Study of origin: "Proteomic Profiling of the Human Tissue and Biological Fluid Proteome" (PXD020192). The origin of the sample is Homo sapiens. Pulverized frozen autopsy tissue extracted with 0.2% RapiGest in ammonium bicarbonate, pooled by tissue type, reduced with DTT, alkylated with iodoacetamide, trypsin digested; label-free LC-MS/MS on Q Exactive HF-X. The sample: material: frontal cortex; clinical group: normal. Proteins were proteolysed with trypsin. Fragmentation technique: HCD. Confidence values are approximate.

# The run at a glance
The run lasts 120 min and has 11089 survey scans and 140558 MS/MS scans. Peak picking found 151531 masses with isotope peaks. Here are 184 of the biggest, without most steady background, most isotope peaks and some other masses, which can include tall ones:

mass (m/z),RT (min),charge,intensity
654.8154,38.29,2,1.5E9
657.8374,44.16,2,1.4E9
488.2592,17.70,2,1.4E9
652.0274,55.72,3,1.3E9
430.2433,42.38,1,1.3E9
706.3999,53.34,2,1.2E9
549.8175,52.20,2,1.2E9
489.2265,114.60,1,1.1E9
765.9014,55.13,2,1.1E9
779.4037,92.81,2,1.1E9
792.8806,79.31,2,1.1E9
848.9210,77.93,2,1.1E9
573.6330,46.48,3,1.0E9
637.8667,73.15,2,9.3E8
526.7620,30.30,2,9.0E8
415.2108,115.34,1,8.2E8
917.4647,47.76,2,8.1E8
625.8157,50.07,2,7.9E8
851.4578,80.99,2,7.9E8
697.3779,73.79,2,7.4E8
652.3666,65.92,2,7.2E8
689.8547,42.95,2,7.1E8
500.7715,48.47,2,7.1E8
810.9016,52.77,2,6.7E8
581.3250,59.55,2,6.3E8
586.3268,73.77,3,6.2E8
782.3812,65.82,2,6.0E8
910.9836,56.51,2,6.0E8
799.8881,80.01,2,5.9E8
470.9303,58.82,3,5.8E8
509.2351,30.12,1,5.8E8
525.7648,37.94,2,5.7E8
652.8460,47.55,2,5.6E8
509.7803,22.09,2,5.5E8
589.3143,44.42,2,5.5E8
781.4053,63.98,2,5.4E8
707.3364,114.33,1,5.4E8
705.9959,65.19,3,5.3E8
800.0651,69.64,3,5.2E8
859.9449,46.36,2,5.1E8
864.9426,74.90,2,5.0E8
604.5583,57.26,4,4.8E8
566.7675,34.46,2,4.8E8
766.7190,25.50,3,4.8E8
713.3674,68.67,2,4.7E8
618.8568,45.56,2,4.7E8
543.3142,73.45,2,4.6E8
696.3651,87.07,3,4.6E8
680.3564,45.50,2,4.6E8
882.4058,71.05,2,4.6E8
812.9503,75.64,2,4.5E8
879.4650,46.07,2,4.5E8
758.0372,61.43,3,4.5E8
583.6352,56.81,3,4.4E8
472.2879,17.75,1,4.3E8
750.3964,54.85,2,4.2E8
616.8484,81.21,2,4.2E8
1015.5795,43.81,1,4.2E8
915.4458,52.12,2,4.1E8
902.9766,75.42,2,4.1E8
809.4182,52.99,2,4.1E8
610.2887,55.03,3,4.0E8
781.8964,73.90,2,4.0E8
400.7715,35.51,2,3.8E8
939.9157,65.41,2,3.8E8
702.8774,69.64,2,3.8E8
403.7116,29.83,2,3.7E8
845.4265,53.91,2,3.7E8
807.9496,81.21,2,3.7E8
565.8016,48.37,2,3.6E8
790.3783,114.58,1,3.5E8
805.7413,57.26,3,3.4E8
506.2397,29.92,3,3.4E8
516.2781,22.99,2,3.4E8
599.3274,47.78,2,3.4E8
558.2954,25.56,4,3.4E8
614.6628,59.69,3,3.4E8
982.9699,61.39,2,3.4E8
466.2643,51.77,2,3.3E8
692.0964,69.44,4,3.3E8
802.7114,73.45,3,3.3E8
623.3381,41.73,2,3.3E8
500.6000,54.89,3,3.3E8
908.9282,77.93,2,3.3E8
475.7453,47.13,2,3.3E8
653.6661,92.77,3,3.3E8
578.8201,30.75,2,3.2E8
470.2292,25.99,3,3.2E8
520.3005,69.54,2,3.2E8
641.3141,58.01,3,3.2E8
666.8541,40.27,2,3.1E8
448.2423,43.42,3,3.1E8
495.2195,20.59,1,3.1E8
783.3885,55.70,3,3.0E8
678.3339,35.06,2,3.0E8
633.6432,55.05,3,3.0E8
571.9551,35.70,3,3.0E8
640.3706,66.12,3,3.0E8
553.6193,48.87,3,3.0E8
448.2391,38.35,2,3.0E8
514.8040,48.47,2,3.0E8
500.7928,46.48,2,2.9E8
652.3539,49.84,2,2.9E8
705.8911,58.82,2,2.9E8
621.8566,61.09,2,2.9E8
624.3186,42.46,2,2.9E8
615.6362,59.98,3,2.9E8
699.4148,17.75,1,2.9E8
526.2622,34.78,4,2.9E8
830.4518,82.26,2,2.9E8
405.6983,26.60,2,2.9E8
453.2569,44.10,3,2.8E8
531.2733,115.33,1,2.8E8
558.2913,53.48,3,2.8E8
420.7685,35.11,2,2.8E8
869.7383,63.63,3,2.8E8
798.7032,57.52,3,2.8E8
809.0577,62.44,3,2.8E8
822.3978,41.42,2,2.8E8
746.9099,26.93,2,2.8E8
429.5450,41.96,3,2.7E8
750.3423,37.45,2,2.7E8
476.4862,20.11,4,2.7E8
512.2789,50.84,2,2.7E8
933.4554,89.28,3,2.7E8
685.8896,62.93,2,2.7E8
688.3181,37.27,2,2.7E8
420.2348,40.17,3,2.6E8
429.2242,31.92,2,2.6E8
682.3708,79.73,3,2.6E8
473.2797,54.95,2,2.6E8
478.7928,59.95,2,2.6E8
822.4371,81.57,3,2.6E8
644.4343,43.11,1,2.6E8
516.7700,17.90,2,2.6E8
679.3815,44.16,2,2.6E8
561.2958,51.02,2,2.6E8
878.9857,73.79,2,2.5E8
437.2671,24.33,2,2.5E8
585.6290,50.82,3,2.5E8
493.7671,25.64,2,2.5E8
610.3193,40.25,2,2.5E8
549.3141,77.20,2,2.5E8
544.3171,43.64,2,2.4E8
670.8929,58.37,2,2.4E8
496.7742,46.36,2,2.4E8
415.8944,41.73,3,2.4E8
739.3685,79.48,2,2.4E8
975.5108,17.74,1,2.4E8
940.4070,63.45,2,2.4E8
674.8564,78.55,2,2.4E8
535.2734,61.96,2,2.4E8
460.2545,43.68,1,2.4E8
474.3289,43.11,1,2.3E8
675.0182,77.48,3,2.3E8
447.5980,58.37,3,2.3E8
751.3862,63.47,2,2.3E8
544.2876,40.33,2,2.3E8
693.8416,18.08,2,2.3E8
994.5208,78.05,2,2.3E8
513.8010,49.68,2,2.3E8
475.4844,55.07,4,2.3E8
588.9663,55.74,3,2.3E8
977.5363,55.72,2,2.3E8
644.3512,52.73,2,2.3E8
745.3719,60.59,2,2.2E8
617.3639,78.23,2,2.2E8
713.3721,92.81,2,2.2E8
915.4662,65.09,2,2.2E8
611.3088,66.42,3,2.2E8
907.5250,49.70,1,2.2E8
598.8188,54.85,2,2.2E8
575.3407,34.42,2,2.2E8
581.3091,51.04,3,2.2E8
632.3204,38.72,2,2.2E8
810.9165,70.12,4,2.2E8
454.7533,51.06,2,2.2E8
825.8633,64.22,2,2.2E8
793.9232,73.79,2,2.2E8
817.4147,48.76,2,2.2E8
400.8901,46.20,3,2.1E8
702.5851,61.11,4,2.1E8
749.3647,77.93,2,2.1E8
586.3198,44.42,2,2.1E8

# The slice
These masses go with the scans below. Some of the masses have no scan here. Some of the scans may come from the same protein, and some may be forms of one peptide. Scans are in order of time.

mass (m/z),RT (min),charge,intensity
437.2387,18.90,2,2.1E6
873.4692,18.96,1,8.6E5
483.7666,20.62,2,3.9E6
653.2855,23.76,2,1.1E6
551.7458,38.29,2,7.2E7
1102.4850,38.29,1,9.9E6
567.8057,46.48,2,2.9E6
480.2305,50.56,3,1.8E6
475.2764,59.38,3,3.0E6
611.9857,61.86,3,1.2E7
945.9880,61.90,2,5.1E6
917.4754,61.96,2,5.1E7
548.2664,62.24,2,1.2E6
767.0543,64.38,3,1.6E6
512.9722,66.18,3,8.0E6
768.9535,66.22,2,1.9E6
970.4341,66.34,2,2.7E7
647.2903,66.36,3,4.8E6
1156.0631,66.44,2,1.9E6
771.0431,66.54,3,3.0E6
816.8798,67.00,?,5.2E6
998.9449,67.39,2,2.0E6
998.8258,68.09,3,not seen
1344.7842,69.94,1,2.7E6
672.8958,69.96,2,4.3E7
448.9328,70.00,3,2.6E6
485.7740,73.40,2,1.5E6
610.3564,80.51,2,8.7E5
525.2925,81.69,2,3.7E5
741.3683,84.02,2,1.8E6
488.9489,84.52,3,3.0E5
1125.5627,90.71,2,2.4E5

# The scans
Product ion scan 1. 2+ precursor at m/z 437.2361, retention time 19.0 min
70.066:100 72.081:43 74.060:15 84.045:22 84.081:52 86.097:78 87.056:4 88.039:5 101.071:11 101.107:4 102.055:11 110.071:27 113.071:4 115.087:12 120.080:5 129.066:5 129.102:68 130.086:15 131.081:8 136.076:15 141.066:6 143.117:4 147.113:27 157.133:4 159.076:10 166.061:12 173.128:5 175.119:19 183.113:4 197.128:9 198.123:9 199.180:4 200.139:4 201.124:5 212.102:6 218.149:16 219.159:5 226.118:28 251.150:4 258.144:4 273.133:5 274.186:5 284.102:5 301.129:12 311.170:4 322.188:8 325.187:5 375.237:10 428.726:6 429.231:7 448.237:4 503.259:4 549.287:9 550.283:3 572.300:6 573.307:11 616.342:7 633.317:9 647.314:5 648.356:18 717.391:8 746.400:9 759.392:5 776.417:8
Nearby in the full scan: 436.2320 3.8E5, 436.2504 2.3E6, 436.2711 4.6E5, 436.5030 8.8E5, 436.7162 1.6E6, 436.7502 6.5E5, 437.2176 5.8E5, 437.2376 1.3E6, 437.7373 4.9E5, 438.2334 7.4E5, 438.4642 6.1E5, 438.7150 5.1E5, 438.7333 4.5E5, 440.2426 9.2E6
Candidate sequences:
#1 PQVTTEAK 99%
Labelled peaks:
70.066,imm P
72.081,imm V
74.060,imm T
84.045,imm E-H2O
84.081,imm K-NH3
101.071,imm Q
101.107,imm K
102.055,imm E
129.102,y1-H2O
130.086,y1-NH3
147.113,y1
198.123,a2
200.139,y2-H2O
201.124,y2-NH3
218.149,y2
226.118,b2
325.187,b3
428.726,p-NH3^2
448.237,y4
549.287,y5
648.356,y6
759.392,y7-NH3
776.417,y7

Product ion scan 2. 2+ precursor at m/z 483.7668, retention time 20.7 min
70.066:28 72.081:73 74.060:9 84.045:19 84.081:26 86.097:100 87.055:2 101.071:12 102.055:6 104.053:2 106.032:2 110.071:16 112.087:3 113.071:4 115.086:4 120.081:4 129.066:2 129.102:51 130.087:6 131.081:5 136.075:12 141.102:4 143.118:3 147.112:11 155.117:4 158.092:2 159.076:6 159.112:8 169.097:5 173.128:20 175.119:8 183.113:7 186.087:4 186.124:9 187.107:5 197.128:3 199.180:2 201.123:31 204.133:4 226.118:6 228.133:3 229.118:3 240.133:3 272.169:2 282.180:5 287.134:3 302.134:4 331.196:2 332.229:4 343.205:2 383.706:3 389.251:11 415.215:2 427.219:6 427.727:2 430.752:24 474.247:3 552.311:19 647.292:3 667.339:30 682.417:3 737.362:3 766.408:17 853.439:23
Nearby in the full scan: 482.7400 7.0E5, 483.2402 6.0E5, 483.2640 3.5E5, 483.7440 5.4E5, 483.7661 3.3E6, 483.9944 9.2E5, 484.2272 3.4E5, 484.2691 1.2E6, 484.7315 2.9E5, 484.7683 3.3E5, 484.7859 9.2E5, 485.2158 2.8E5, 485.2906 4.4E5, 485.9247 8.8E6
Candidate sequences:
#1 LSVDYGK[+57.0215]K 75%
#2 something unlisted 25%
Labelled peaks:
72.081,imm V
84.081,imm K-NH3
86.097,imm L/I
129.102,y1-H2O
130.087,y1-NH3
136.075,imm Y
147.112,y1
159.112,internal SV-CO
169.097,internal SV-H2O
173.128,a2
183.113,b2-H2O
187.107,internal SV
201.123,b2
282.180,b3-H2O
302.134,internal SVD
332.229,y2
383.706,y6^2
389.251,y3
415.215,b4
427.219,y7^2
552.311,y4
667.339,y5
766.408,y6
853.439,y7

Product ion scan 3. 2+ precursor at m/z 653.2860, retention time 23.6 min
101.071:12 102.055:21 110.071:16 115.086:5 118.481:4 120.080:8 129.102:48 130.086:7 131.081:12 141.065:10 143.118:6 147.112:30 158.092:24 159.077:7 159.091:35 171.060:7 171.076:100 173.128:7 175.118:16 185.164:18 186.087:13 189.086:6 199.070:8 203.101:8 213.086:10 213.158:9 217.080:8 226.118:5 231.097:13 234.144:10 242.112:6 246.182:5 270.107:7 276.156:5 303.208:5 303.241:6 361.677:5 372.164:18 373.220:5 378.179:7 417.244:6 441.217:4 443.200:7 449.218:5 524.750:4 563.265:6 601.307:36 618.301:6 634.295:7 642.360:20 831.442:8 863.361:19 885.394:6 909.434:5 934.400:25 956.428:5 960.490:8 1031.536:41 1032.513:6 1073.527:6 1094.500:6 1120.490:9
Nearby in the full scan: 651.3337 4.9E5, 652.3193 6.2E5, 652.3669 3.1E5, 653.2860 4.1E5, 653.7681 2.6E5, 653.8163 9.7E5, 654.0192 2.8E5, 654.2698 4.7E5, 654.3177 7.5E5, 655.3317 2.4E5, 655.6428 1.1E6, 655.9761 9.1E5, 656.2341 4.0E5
Candidate sequences:
#1 NAWADNANAC[+57.0215]AK 99%
Labelled peaks:
129.102,y1-H2O
130.086,y1-NH3
147.112,y1
158.092,a2
159.091,imm W
186.087,b2
372.164,b3
378.179,y3
443.200,b4
449.218,y4
563.265,y5
634.295,y6
863.361,y8
934.400,y9
1120.490,y10

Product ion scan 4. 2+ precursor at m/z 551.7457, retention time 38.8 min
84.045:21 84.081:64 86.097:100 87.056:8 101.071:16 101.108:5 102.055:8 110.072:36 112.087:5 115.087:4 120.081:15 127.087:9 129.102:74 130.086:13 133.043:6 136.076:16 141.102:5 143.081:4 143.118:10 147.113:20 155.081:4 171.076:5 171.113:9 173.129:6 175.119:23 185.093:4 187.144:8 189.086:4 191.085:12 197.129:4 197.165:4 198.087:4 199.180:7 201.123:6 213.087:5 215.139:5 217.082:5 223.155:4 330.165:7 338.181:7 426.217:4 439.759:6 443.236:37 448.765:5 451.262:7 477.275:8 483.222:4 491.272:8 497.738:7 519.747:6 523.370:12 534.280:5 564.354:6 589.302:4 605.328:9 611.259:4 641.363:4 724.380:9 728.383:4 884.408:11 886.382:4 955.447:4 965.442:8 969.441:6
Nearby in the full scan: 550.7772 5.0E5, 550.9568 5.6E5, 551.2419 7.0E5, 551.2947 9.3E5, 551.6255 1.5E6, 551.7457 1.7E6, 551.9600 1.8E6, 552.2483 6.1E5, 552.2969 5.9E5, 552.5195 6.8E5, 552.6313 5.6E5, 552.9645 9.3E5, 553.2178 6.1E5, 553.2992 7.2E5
Candidate sequences:
#1 M[+15.9949]AC[+57.0215]C[+57.0215]LLYR 95%
Labelled peaks:
86.097,imm L/I
112.087,imm R-NH3
133.043,imm C(cam)
136.076,imm Y
155.081,b2-CH4SO
175.119,y1
191.085,a2
338.181,y2
451.262,y3
519.747,p-CH4SO^2
564.354,y4
724.380,y5
884.408,y6
955.447,y7

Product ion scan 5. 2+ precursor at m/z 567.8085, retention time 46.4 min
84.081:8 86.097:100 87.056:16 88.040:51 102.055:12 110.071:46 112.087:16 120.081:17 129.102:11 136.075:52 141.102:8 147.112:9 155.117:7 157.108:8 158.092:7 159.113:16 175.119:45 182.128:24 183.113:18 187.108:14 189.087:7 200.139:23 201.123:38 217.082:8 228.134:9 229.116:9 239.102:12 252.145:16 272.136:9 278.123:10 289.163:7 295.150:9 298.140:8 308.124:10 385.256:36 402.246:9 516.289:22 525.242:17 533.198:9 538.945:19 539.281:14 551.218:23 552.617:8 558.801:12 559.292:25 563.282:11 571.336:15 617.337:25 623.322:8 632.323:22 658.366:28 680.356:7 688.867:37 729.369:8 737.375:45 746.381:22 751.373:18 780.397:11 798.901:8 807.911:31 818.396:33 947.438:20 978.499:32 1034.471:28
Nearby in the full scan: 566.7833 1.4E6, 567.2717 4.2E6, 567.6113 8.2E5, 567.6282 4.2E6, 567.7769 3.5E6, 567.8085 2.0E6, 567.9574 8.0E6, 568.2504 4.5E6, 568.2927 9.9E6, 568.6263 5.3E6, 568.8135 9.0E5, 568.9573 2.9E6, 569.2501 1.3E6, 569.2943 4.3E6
Candidate sequences:
#1 RPTYTNLNR 90%
Labelled peaks:
86.097,imm L/I
87.056,imm N
112.087,imm R-NH3
136.075,imm Y
157.108,y1-H2O
158.092,y1-NH3
175.119,y1
272.136,y2-NH3
289.163,y2
402.246,y3
516.289,y4
558.801,p-H2O^2
559.292,p-NH3^2
617.337,y5
780.397,y6
978.499,y8

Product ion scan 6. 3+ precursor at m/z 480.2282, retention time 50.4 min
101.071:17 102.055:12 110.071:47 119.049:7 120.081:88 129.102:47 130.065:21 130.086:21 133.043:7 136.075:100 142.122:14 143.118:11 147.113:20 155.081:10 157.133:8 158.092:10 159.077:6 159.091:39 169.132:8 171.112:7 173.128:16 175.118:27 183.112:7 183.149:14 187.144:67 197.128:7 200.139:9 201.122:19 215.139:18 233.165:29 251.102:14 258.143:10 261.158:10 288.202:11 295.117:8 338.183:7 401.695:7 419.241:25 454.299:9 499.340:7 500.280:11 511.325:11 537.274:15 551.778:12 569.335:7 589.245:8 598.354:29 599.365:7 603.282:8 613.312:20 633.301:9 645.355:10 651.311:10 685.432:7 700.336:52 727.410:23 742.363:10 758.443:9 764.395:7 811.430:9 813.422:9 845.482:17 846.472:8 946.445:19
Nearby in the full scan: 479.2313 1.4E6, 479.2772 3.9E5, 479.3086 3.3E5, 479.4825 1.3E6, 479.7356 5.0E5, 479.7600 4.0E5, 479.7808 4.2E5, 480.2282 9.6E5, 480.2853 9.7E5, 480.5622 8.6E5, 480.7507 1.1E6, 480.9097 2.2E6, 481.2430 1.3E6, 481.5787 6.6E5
Candidate sequences:
#1 LTDYGFEGHPFR 75%
#2 something unlisted 25%
Labelled peaks:
102.055,imm E
110.071,imm H
120.081,imm F
136.075,imm Y
158.092,y1-NH3
175.118,y1
187.144,a2
197.128,b2-H2O
215.139,b2
419.241,y3
613.312,y5
742.363,y6
946.445,y8

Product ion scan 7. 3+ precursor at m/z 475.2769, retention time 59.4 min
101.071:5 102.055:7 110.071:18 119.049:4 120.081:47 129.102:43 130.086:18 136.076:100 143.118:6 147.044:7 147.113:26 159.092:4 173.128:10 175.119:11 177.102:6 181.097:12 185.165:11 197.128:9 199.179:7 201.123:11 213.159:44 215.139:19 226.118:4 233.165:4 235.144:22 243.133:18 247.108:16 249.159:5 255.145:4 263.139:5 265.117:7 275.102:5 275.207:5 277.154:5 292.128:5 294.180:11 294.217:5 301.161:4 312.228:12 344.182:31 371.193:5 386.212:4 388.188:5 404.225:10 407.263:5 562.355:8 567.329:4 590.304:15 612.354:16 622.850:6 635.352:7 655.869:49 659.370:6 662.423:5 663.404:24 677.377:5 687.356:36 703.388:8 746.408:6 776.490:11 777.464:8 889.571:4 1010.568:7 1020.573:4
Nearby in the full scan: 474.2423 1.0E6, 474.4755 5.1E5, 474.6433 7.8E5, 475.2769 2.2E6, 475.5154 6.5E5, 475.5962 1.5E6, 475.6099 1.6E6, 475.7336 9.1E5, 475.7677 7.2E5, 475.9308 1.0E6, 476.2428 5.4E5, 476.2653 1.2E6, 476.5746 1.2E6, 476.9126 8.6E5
Candidate sequences:
#1 LSGRPPLGFLNPR 90%
Labelled peaks:
120.081,imm F
173.128,a2
175.119,y1
201.123,b2
255.145,y2-NH3
386.212,y3
612.354,y11^2
655.869,y12^2
703.388,y6
1010.568,y9
Further peaks fit a co-eluting peptide: EYIEIITSSIKK, charge 3, m/z 475.27; its peaks: y1 147.113, y2 275.207, y5 562.355, y6 663.404, y7 776.490, y8 889.571

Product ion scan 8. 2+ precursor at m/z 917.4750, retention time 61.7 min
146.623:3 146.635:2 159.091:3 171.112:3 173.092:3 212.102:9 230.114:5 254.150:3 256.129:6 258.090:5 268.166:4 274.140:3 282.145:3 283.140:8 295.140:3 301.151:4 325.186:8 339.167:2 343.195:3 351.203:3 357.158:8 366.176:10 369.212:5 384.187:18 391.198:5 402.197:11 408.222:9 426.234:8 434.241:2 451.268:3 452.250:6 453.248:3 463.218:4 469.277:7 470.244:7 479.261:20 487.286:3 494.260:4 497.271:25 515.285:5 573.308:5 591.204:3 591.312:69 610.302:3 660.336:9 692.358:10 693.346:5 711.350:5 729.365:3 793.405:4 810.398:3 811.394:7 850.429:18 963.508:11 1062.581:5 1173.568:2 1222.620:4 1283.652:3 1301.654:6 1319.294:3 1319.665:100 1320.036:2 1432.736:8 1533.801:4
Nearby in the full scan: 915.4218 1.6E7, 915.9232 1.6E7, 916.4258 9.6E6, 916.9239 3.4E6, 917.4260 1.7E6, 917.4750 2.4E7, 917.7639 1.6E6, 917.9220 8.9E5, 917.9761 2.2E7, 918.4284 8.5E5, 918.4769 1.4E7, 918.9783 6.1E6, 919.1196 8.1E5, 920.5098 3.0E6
Candidate sequences:
#1 GATATLPC[+57.0215]VLGTTPPSYK 99%
Labelled peaks:
171.112,internal LG
173.092,internal AT
212.102,b3-H2O
230.114,b3
256.129,internal TAT-H2O
258.090,internal PC[+57.0215]
274.140,internal TAT
282.145,internal PPS
283.140,b4-H2O
301.151,b4
357.158,internal PC[+57.0215]V
384.187,b5-H2O
402.197,b5
470.244,internal LPC[+57.0215]V
487.286,a6
494.260,y4
497.271,b6-H2O
515.285,b6
573.308,y5-H2O
591.312,y5
660.336,y12^2
692.358,y6
793.405,y7
850.429,y8
963.508,y9
1062.581,y10
1222.620,y11
1301.654,y12-H2O
1319.665,y12
1432.736,y13
1533.801,y14

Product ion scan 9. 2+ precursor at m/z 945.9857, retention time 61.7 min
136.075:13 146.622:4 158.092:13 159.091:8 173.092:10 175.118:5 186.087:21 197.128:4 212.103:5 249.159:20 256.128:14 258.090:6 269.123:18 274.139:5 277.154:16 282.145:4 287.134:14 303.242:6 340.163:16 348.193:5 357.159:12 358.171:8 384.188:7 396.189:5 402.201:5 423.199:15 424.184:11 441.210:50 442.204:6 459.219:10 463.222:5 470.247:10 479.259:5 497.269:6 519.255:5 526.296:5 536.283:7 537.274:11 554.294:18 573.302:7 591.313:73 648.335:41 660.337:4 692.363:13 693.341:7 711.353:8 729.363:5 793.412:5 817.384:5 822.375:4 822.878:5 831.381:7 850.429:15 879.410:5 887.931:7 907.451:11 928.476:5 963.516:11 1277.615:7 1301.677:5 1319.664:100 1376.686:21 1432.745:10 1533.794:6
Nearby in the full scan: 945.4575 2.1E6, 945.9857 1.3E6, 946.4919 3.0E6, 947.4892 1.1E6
Relative to scan 8, the neutral mass is about 57.02 Da heavier. Recurring here: scan 8's y6, y7, y8, y9, y12, y12^2, y13 and y14. Shifted by that mass: that scan's b3 to 287.134, b4 to 358.171, b5 to 459.219.
Candidate sequences:
#1 [+57.0215]-GATATLPC[+57.0215]VLGTTPPSYK 70%
#2 something unlisted 30%
Labelled peaks:
136.075,imm Y
158.092,a2
173.092,internal AT
186.087,b2
256.128,internal TAT-H2O
258.090,internal PC[+57.0215]
269.123,b3-H2O
274.139,internal TAT
282.145,internal PPS
287.134,b3
340.163,b4-H2O
357.159,internal PC[+57.0215]V
358.171,b4
441.210,b5-H2O
459.219,b5
554.294,b6-H2O
573.302,y5-H2O
591.313,y5
660.337,y12^2
692.363,y6
793.412,y7
850.429,y8
963.516,y9
1319.664,y12
1432.745,y13
1533.794,y14

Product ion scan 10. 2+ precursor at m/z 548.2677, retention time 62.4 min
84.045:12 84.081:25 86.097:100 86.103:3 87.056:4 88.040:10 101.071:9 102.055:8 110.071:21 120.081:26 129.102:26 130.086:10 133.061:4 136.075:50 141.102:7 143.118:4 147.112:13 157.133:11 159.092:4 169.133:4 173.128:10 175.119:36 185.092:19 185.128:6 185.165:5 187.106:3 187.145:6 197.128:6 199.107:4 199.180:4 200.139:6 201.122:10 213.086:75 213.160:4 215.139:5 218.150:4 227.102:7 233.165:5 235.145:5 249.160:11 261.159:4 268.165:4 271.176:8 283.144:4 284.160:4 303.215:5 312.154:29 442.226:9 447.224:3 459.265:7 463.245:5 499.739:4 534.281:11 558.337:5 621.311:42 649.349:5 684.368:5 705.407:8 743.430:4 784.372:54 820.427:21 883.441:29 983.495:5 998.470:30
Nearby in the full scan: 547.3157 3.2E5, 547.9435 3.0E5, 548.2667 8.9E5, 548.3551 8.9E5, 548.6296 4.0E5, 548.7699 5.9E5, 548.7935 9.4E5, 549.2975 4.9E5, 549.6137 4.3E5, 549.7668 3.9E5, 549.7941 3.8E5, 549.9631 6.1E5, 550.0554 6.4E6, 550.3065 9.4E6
Candidate sequences:
#1 PDVYSAC[+57.0215]KR 99%
Labelled peaks:
84.081,imm K-NH3
88.040,imm D
136.075,imm Y
175.119,y1
185.092,a2
213.086,b2
284.160,a3
303.215,y2
312.154,b3
442.226,y7^2
463.245,y3
499.739,y8^2
534.281,y4
621.311,y5
784.372,y6
883.441,y7
998.470,y8

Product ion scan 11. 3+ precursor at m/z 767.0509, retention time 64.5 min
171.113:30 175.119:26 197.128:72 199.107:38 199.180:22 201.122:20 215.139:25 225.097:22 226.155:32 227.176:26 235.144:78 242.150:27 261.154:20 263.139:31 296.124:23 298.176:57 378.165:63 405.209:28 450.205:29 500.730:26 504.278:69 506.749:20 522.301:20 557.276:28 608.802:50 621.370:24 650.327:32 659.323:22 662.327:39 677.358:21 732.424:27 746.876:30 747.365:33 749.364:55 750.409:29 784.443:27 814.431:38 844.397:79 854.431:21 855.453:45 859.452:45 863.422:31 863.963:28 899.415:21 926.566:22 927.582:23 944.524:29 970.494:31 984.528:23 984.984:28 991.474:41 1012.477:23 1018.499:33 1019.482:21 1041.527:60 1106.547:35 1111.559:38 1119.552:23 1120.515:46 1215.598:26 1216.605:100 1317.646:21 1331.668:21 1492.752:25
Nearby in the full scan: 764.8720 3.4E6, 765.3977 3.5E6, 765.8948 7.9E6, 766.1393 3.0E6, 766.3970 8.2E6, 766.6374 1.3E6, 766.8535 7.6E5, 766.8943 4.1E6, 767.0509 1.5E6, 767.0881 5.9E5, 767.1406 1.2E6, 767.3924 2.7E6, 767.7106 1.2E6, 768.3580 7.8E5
Candidate sequences:
#1 YVDVPKPGM[+57.0215]DVADAYVTFVR 30%
#2 YVDVPK[+57.0215]PGMDVADAYVTFVR 5%
#3 something unlisted 65%
These differ only in where the modification sits.
Labelled peaks for the first candidate:
175.119,y1
235.144,a2
263.139,b2
378.165,b3
522.301,y4
621.370,y5
749.364,b14-H2O^2
784.443,y6
854.431,y15-H2O^2
863.422,y15^2
970.494,y8
1041.527,y9

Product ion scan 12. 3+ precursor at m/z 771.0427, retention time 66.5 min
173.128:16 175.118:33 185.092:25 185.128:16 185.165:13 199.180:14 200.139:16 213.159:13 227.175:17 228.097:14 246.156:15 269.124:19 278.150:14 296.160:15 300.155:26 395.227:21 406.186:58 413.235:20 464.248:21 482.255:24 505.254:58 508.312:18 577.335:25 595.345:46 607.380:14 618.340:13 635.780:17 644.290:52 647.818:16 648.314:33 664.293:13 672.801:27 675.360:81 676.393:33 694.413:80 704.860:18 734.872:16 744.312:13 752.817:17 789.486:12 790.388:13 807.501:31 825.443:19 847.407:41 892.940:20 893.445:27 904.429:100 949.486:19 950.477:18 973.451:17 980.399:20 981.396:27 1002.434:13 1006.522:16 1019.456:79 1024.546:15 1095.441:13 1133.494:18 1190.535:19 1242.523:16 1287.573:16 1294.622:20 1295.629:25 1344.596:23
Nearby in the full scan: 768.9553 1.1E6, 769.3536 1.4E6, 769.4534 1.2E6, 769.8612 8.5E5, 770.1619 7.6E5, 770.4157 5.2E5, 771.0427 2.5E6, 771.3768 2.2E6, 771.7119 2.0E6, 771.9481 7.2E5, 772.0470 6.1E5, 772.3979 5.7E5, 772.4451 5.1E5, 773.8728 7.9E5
Candidate sequences:
#1 SPPTVLVIC[+57.0215]GPGNN[+0.9840]GGDGLVC[+57.0215]AR 98%
Labelled peaks:
175.118,y1
185.092,b2
185.165,internal VL-CO
213.159,internal VL
246.156,y2
269.124,internal PGN
278.150,internal PPT-H2O
296.160,internal PPT
395.227,internal PPTV
406.186,y3
464.248,b5-H2O
505.254,y4
508.312,internal PPTVL
577.335,b6-H2O
595.345,b6
607.380,internal PPTVLV
618.340,y5
635.780,y13-NH3^2
644.290,y13^2
664.293,y14-NH3^2
672.801,y14^2
675.360,y6
694.413,b7
752.817,y15^2
789.486,b8-H2O
790.388,y7
807.501,b8
847.407,y8
904.429,y9
1002.434,y10-NH3
1019.456,y10
1024.546,b10
1133.494,y11
1287.573,y13
1344.596,y14

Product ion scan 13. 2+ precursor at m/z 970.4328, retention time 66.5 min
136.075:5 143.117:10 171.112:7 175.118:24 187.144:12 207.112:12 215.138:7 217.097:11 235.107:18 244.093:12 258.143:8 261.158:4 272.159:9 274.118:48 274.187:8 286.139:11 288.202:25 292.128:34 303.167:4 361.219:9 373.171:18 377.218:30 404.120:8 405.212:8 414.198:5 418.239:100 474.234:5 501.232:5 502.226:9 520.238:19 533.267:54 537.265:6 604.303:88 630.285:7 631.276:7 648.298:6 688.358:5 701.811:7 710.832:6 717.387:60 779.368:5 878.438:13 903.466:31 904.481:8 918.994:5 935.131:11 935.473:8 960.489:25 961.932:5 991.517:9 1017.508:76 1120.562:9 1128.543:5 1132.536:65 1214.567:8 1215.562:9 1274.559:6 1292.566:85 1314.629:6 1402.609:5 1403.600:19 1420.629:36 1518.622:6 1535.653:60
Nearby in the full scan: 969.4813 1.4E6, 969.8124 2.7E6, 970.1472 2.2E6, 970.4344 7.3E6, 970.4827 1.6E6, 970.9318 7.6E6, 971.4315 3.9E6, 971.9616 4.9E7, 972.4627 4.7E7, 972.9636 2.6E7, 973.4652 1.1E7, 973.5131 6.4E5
Candidate sequences:
#1 FSGLDQC[+57.0215]DGGWLADGSVR 99%
Labelled peaks:
143.117,internal GL-CO
171.112,internal GL
175.118,y1
207.112,a2
217.097,b2-H2O
235.107,b2
244.093,internal DQ
258.143,internal SGL
274.118,b3-H2O
274.187,y2
286.139,internal GLD
292.128,b3
361.219,y3
373.171,internal SGLD
377.218,a4
404.120,internal DQC[+57.0215]
405.212,b4
414.198,internal GLDQ
418.239,y4
502.226,b5-H2O
520.238,b5
533.267,y5
604.303,y6
630.285,b6-H2O
631.276,b6-NH3
648.298,b6
701.811,y13-H2O^2
717.387,y7
903.466,y8
960.489,y9
1017.508,y10
1132.536,y11
1274.559,y12-H2O
1292.566,y12
1402.609,y13-H2O
1403.600,y13-NH3
1420.629,y13
1518.622,y14-NH3
1535.653,y14

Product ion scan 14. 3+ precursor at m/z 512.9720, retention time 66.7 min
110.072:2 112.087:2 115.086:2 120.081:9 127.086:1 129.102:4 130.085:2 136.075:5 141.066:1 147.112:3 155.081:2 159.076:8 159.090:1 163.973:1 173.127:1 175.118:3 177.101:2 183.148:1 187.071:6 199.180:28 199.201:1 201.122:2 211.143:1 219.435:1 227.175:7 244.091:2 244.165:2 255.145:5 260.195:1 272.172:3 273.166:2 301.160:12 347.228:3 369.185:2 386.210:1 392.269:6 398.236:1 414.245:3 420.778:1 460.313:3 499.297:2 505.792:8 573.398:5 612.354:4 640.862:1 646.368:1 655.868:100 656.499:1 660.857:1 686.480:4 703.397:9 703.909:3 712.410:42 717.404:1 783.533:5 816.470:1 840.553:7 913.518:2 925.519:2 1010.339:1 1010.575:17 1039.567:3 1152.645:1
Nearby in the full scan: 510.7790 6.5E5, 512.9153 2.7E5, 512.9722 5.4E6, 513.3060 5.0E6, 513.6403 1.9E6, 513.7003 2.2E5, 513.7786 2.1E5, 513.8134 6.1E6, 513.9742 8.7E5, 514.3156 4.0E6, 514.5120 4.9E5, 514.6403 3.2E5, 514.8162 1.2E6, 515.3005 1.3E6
Against scan 7, the neutral mass is about 113.09 Da heavier. Shared peaks include scan 7's y1, y3, y9, y11^2 and y12^2. Moved by the same mass: scan 7's y6 to 816.470 (y7 here).
Candidate sequences:
#1 ILSGRPPLGFLNPR 99%
Labelled peaks:
112.087,imm R-NH3
120.081,imm F
173.127,internal LS-CO
175.118,y1
183.148,internal PL-CO
199.180,a2
201.122,internal LS
211.143,internal PL
227.175,b2
255.145,y2-NH3
272.172,y2
301.160,internal SGR
369.185,y3-NH3
386.210,y3
414.245,internal LSGR
499.297,y4
505.792,y9^2
612.354,y11^2
646.368,y5
655.868,y12^2
712.410,y13^2
816.470,y7
913.518,y8
1010.575,y9
Further peaks fit a co-eluting peptide: DAGPLLISLK, charge 2, m/z 513.81; its peaks: y1 147.112, b2 187.071, b3 244.091, y2 260.195, y3 347.228, y4 460.313, y5 573.398, y6 686.480, y7 783.533, y8 840.553

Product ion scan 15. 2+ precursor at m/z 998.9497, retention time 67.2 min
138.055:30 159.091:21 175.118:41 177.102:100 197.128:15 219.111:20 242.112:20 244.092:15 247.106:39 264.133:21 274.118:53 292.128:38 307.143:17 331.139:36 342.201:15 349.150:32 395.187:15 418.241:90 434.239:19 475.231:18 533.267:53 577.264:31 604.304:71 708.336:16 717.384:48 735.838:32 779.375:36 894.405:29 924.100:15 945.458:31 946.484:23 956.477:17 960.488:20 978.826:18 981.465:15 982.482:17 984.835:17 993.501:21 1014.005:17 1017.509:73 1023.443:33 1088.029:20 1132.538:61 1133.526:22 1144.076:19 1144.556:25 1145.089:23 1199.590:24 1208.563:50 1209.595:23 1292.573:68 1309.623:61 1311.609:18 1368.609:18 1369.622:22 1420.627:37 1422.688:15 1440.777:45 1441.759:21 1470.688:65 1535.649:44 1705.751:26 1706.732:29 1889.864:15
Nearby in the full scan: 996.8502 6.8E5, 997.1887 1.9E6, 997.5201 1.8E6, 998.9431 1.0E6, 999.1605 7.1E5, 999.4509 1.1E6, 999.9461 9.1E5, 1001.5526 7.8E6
Relative to scan 13, this peptide measures about 57.03 Da heavier. The peaks in common include that scan's y6, y7, y9, y10, y11, y12, y13 and y14. Shifted by that mass: scan 13's b5 to 577.264.
Candidate sequences:
#1 [+57.0215]-FSGLDQC[+57.0215]DGGWLADGSVR 65%
#2 something unlisted 35%
Labelled peaks:
159.091,imm W
175.118,y1
177.102,a1
244.092,internal DQ
264.133,a2
274.118,b2-H2O
292.128,b2
331.139,b3-H2O
349.150,b3
418.241,y4
533.267,y5
577.264,b5
604.304,y6
717.384,y7
960.488,y9
1017.509,y10
1132.538,y11
1292.573,y12
1420.627,y13
1535.649,y14
1705.751,y16

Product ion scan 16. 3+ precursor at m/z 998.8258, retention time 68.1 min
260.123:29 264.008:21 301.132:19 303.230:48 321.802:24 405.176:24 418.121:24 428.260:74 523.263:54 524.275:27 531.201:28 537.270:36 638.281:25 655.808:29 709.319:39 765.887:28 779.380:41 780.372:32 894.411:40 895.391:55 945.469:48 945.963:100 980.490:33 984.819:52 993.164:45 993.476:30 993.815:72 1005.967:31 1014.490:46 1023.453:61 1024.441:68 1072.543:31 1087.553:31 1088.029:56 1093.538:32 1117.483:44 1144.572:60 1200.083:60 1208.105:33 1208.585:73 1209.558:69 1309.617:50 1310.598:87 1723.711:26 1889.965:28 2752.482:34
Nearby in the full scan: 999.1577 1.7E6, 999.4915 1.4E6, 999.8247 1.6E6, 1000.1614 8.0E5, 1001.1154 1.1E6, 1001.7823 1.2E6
Candidate sequences:
#1 TGTYRQLFHPEQLITGKEDAAN[+0.9840]NYAR 95%
Labelled peaks:
260.123,b3
405.176,b4-H2O
523.263,y4
638.281,y5
655.808,y12^2
709.319,y6
780.372,y7
895.391,y8
945.963,y17^2
993.164,p-NH3^3
1005.967,y18-NH3^2
1014.490,y18^2
1024.441,y9
1087.553,b9-NH3
1088.029,y19^2
1144.572,y20^2
1200.083,y21-NH3^2
1208.585,y21^2
1209.558,y11
1310.598,y12

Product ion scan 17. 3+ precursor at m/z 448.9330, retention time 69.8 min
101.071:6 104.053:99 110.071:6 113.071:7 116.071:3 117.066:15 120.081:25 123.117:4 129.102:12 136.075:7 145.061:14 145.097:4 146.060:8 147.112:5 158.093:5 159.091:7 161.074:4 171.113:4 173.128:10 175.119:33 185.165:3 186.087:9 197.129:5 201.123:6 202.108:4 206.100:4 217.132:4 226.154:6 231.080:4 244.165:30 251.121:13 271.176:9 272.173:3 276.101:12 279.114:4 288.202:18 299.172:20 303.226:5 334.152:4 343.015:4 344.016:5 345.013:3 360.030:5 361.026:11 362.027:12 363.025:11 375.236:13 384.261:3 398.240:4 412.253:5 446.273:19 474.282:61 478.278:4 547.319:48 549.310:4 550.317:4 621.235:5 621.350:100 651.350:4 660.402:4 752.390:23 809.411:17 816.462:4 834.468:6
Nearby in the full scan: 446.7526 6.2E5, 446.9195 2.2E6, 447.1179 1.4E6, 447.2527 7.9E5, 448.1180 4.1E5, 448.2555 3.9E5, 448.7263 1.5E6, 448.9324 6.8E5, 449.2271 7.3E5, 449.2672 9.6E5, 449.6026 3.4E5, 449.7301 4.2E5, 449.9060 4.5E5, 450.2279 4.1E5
Candidate sequences:
#1 IGQIVSSITASLR 99%
Labelled peaks:
101.071,imm Q
158.093,y1-NH3
171.113,b2
175.119,y1
271.176,a3
288.202,y2
299.172,b3
375.236,y3
384.261,a4
398.240,internal GQIV
412.253,b4
446.273,y4
547.319,y5
660.402,y6
816.462,y8-H2O
834.468,y8

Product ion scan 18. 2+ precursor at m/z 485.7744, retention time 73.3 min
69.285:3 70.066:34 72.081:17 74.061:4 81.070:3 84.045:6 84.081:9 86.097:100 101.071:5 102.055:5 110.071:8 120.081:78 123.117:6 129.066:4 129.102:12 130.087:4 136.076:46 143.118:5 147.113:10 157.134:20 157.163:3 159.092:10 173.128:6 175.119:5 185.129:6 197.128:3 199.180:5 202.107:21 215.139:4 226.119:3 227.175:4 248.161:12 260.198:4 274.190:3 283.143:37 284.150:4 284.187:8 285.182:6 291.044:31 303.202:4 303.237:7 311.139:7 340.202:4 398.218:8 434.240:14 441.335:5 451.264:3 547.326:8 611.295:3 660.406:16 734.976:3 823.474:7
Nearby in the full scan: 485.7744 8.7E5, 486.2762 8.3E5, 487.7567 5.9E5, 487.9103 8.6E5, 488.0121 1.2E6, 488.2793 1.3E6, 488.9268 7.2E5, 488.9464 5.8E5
Candidate sequences:
#1 FYILWTK 99%
Labelled peaks:
74.061,imm T
84.081,imm K-NH3
86.097,imm L/I
120.081,imm F
129.102,y1-H2O
130.087,y1-NH3
136.076,imm Y
147.113,y1
159.092,imm W
199.180,internal IL-CO
227.175,internal IL
248.161,y2
283.143,a2
311.139,b2
434.240,y3
547.326,y4
660.406,y5
823.474,y6

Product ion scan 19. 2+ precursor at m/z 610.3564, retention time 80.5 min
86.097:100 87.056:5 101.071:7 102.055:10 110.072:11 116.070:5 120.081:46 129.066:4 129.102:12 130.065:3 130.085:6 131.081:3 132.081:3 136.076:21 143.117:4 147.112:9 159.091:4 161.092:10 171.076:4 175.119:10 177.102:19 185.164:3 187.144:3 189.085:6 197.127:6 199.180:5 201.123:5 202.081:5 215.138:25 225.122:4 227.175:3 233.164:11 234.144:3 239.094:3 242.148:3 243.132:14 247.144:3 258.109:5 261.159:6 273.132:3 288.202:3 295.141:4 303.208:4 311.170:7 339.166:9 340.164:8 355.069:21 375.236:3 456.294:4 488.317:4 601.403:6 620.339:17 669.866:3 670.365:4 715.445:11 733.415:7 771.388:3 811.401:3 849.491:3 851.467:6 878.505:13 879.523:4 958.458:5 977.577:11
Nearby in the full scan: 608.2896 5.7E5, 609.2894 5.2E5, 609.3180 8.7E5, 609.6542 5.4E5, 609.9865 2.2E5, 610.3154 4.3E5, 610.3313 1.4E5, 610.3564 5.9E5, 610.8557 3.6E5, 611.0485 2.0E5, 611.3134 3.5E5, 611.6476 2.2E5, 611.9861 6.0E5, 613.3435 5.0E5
Candidate sequences:
#1 EIVYNLLSLR 99%
Labelled peaks:
86.097,imm L/I
87.056,imm N
102.055,a1
136.076,imm Y
175.119,y1
199.180,internal LL-CO
201.123,internal LS
215.138,a2
225.122,b2-H2O
227.175,internal LL
243.132,b2
288.202,y2
375.236,y3
488.317,y4
601.403,y5
715.445,y6
878.505,y7
977.577,y8

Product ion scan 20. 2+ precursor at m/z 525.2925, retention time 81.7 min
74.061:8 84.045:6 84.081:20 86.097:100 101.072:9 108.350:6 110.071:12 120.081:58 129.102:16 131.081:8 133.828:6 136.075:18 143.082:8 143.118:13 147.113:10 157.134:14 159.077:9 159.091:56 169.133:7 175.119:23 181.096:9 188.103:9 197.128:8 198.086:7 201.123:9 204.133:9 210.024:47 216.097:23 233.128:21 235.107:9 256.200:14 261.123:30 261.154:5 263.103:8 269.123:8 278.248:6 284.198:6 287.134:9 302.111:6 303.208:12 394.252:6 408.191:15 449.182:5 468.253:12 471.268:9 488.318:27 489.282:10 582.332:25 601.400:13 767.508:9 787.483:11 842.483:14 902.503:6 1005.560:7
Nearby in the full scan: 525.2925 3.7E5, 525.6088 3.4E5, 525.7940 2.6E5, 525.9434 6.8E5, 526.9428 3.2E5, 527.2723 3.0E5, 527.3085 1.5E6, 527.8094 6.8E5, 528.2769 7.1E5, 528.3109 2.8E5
Candidate sequences:
#1 FDWILISR 70%
#2 something unlisted 30%
Labelled peaks:
86.097,imm L/I
120.081,imm F
159.091,imm W
175.119,y1
235.107,a2
263.103,b2
394.252,y6^2
449.182,b3
488.318,y4
601.400,y5
787.483,y6
902.503,y7

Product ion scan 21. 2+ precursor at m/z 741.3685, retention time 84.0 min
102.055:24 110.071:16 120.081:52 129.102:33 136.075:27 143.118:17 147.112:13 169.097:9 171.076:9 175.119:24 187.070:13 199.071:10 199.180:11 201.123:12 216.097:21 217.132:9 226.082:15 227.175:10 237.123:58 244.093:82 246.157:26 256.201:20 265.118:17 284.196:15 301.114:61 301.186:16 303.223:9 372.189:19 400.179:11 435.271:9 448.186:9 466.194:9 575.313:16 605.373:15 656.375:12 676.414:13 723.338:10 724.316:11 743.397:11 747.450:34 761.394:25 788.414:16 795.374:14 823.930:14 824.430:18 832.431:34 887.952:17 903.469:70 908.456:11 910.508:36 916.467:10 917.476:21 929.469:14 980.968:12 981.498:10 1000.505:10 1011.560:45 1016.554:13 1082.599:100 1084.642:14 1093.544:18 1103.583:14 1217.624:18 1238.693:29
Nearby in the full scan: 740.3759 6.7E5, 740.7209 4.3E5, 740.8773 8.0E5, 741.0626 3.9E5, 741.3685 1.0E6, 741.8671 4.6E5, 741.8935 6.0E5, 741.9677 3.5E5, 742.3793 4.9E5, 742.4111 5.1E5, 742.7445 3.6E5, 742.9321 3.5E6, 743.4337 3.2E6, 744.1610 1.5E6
Candidate sequences:
#1 TYNSLAAWLTDAR 99%
Labelled peaks:
136.075,imm Y
175.119,y1
237.123,a2
246.157,y2
265.118,b2
448.186,b4-H2O
466.194,b4
575.313,y5
761.394,y6
832.431,y7
903.469,y8
1016.554,y9
1103.583,y10
1217.624,y11

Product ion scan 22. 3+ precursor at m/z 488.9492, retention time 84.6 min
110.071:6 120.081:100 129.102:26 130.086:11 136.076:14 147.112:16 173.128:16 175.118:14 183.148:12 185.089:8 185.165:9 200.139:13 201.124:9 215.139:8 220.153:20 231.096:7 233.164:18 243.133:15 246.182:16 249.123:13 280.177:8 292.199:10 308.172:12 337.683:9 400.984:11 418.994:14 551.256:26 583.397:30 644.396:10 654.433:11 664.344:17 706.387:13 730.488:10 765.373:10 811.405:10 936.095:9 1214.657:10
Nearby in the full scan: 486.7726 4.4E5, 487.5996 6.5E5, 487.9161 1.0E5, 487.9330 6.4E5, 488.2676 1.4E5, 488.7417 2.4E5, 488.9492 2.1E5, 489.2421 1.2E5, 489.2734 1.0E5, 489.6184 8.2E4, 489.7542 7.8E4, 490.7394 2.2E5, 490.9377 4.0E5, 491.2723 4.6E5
Candidate sequences:
#1 H[+57.0215]LQDLFAPLVVR 35%
#2 [+57.0215]-HLQDLFAPLVVR 35%
#3 something unlisted 30%
These differ only in where the modification sits.
Labelled peaks for the first candidate:
110.071,imm H
120.081,imm F
175.118,y1
280.177,a2
292.199,y5^2
308.172,b2
551.256,b4
583.397,y5
654.433,y6
664.344,b5
811.405,b6

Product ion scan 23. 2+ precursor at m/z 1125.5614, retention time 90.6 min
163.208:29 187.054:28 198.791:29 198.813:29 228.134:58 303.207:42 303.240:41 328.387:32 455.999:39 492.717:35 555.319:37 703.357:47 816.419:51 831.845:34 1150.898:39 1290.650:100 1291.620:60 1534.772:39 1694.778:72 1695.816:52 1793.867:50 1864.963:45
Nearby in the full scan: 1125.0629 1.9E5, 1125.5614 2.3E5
Candidate sequences:
#1 VQ[+0.9840]RAVC[+57.0215]MLSNTTAIAEAWAR at M+1 65%
#2 VQRAVC[+57.0215]MLSNTTAIAEAWAR at M+2 5%
#3 something unlisted 30%
The 1 Da shift has two readings: isotope or deamidation.
Labelled peaks for the first candidate:
555.319,b5
703.357,y6
1290.650,y12
1534.772,y14
1694.778,y15
1793.867,y16

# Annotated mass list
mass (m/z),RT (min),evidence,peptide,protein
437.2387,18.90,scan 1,PQVTTEAK,CEND1
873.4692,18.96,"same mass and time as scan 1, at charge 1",PQVTTEAK,CEND1
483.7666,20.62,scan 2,LSVDYGK[+57.0215]K (uncertain),"TUBA1A (or a close relative), if the peptide is right"
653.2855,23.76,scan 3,NAWADNANAC[+57.0215]AK,SACM1L
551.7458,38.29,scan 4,M[+15.9949]AC[+57.0215]C[+57.0215]LLYR,TUBA1A (or a close relative)
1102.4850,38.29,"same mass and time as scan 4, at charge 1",M[+15.9949]AC[+57.0215]C[+57.0215]LLYR,TUBA1A (or a close relative)
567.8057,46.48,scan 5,RPTYTNLNR,TUBA1A (or a close relative)
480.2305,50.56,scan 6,LTDYGFEGHPFR (uncertain),"NDUFS3, if the peptide is right"
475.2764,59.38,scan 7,LSGRPPLGFLNPR,TPP1
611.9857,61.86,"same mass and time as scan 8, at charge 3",GATATLPC[+57.0215]VLGTTPPSYK,HAPLN2
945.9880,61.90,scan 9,[+57.0215]-GATATLPC[+57.0215]VLGTTPPSYK (uncertain),"HAPLN2, if the peptide is right"
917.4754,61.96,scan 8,GATATLPC[+57.0215]VLGTTPPSYK,HAPLN2
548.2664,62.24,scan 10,PDVYSAC[+57.0215]KR,GLO1
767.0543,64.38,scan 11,YVDVPKPGM[+57.0215]DVADAYVTFVR (only a guess),"CADPS, if the peptide is right"
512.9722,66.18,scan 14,ILSGRPPLGFLNPR,TPP1
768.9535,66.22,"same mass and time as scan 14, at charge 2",ILSGRPPLGFLNPR,TPP1
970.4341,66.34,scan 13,FSGLDQC[+57.0215]DGGWLADGSVR,HAPLN2
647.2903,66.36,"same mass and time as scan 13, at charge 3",FSGLDQC[+57.0215]DGGWLADGSVR,HAPLN2
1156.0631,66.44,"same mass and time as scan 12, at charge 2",SPPTVLVIC[+57.0215]GPGNN[+0.9840]GGDGLVC[+57.0215]AR,NAXE
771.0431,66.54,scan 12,SPPTVLVIC[+57.0215]GPGNN[+0.9840]GGDGLVC[+57.0215]AR,NAXE
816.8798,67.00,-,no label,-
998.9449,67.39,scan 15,[+57.0215]-FSGLDQC[+57.0215]DGGWLADGSVR (uncertain),"HAPLN2, if the peptide is right"
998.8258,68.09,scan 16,TGTYRQLFHPEQLITGKEDAAN[+0.9840]NYAR,TUBA1A (or a close relative)
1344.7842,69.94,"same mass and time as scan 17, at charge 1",IGQIVSSITASLR,TUBA1A (or a close relative)
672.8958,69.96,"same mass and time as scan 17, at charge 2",IGQIVSSITASLR,TUBA1A (or a close relative)
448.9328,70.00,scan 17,IGQIVSSITASLR,TUBA1A (or a close relative)
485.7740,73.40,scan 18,FYILWTK,CAPN2
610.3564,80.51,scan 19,EIVYNLLSLR,NDUFS3
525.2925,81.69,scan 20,FDWILISR (uncertain),"SACM1L, if the peptide is right"
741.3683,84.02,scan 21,TYNSLAAWLTDAR,RAB4B
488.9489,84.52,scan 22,H[+57.0215]LQDLFAPLVVR (only a guess),"CADPS, if the peptide is right"
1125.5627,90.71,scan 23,VQ[+0.9840]RAVC[+57.0215]MLSNTTAIAEAWAR at M+1 (uncertain),"TUBA1A (or a close relative), if the peptide is right"

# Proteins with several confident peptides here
- Scans 4, 5, 16 and 17: 4 peptides of Tubulin alpha-1A chain (TUBA1A, Q71U36). These scans cover residues 80-105, 221-229, 231-243 and 313-320 of its 451 residues. Each could also come from a close relative. Scans 2 and 23 may belong here too.
- Scans 7 and 14: 2 peptides of Tripeptidyl-peptidase 1 (TPP1, O14773). These scans cover residues 493-506 of its 563 residues.
- Scans 8 and 13: 2 peptides of Hyaluronan and proteoglycan link protein 2 (HAPLN2, Q9GZV7). These scans cover residues 50-67 and 284-301 of its 340 residues. Scans 9 and 15 may belong here too.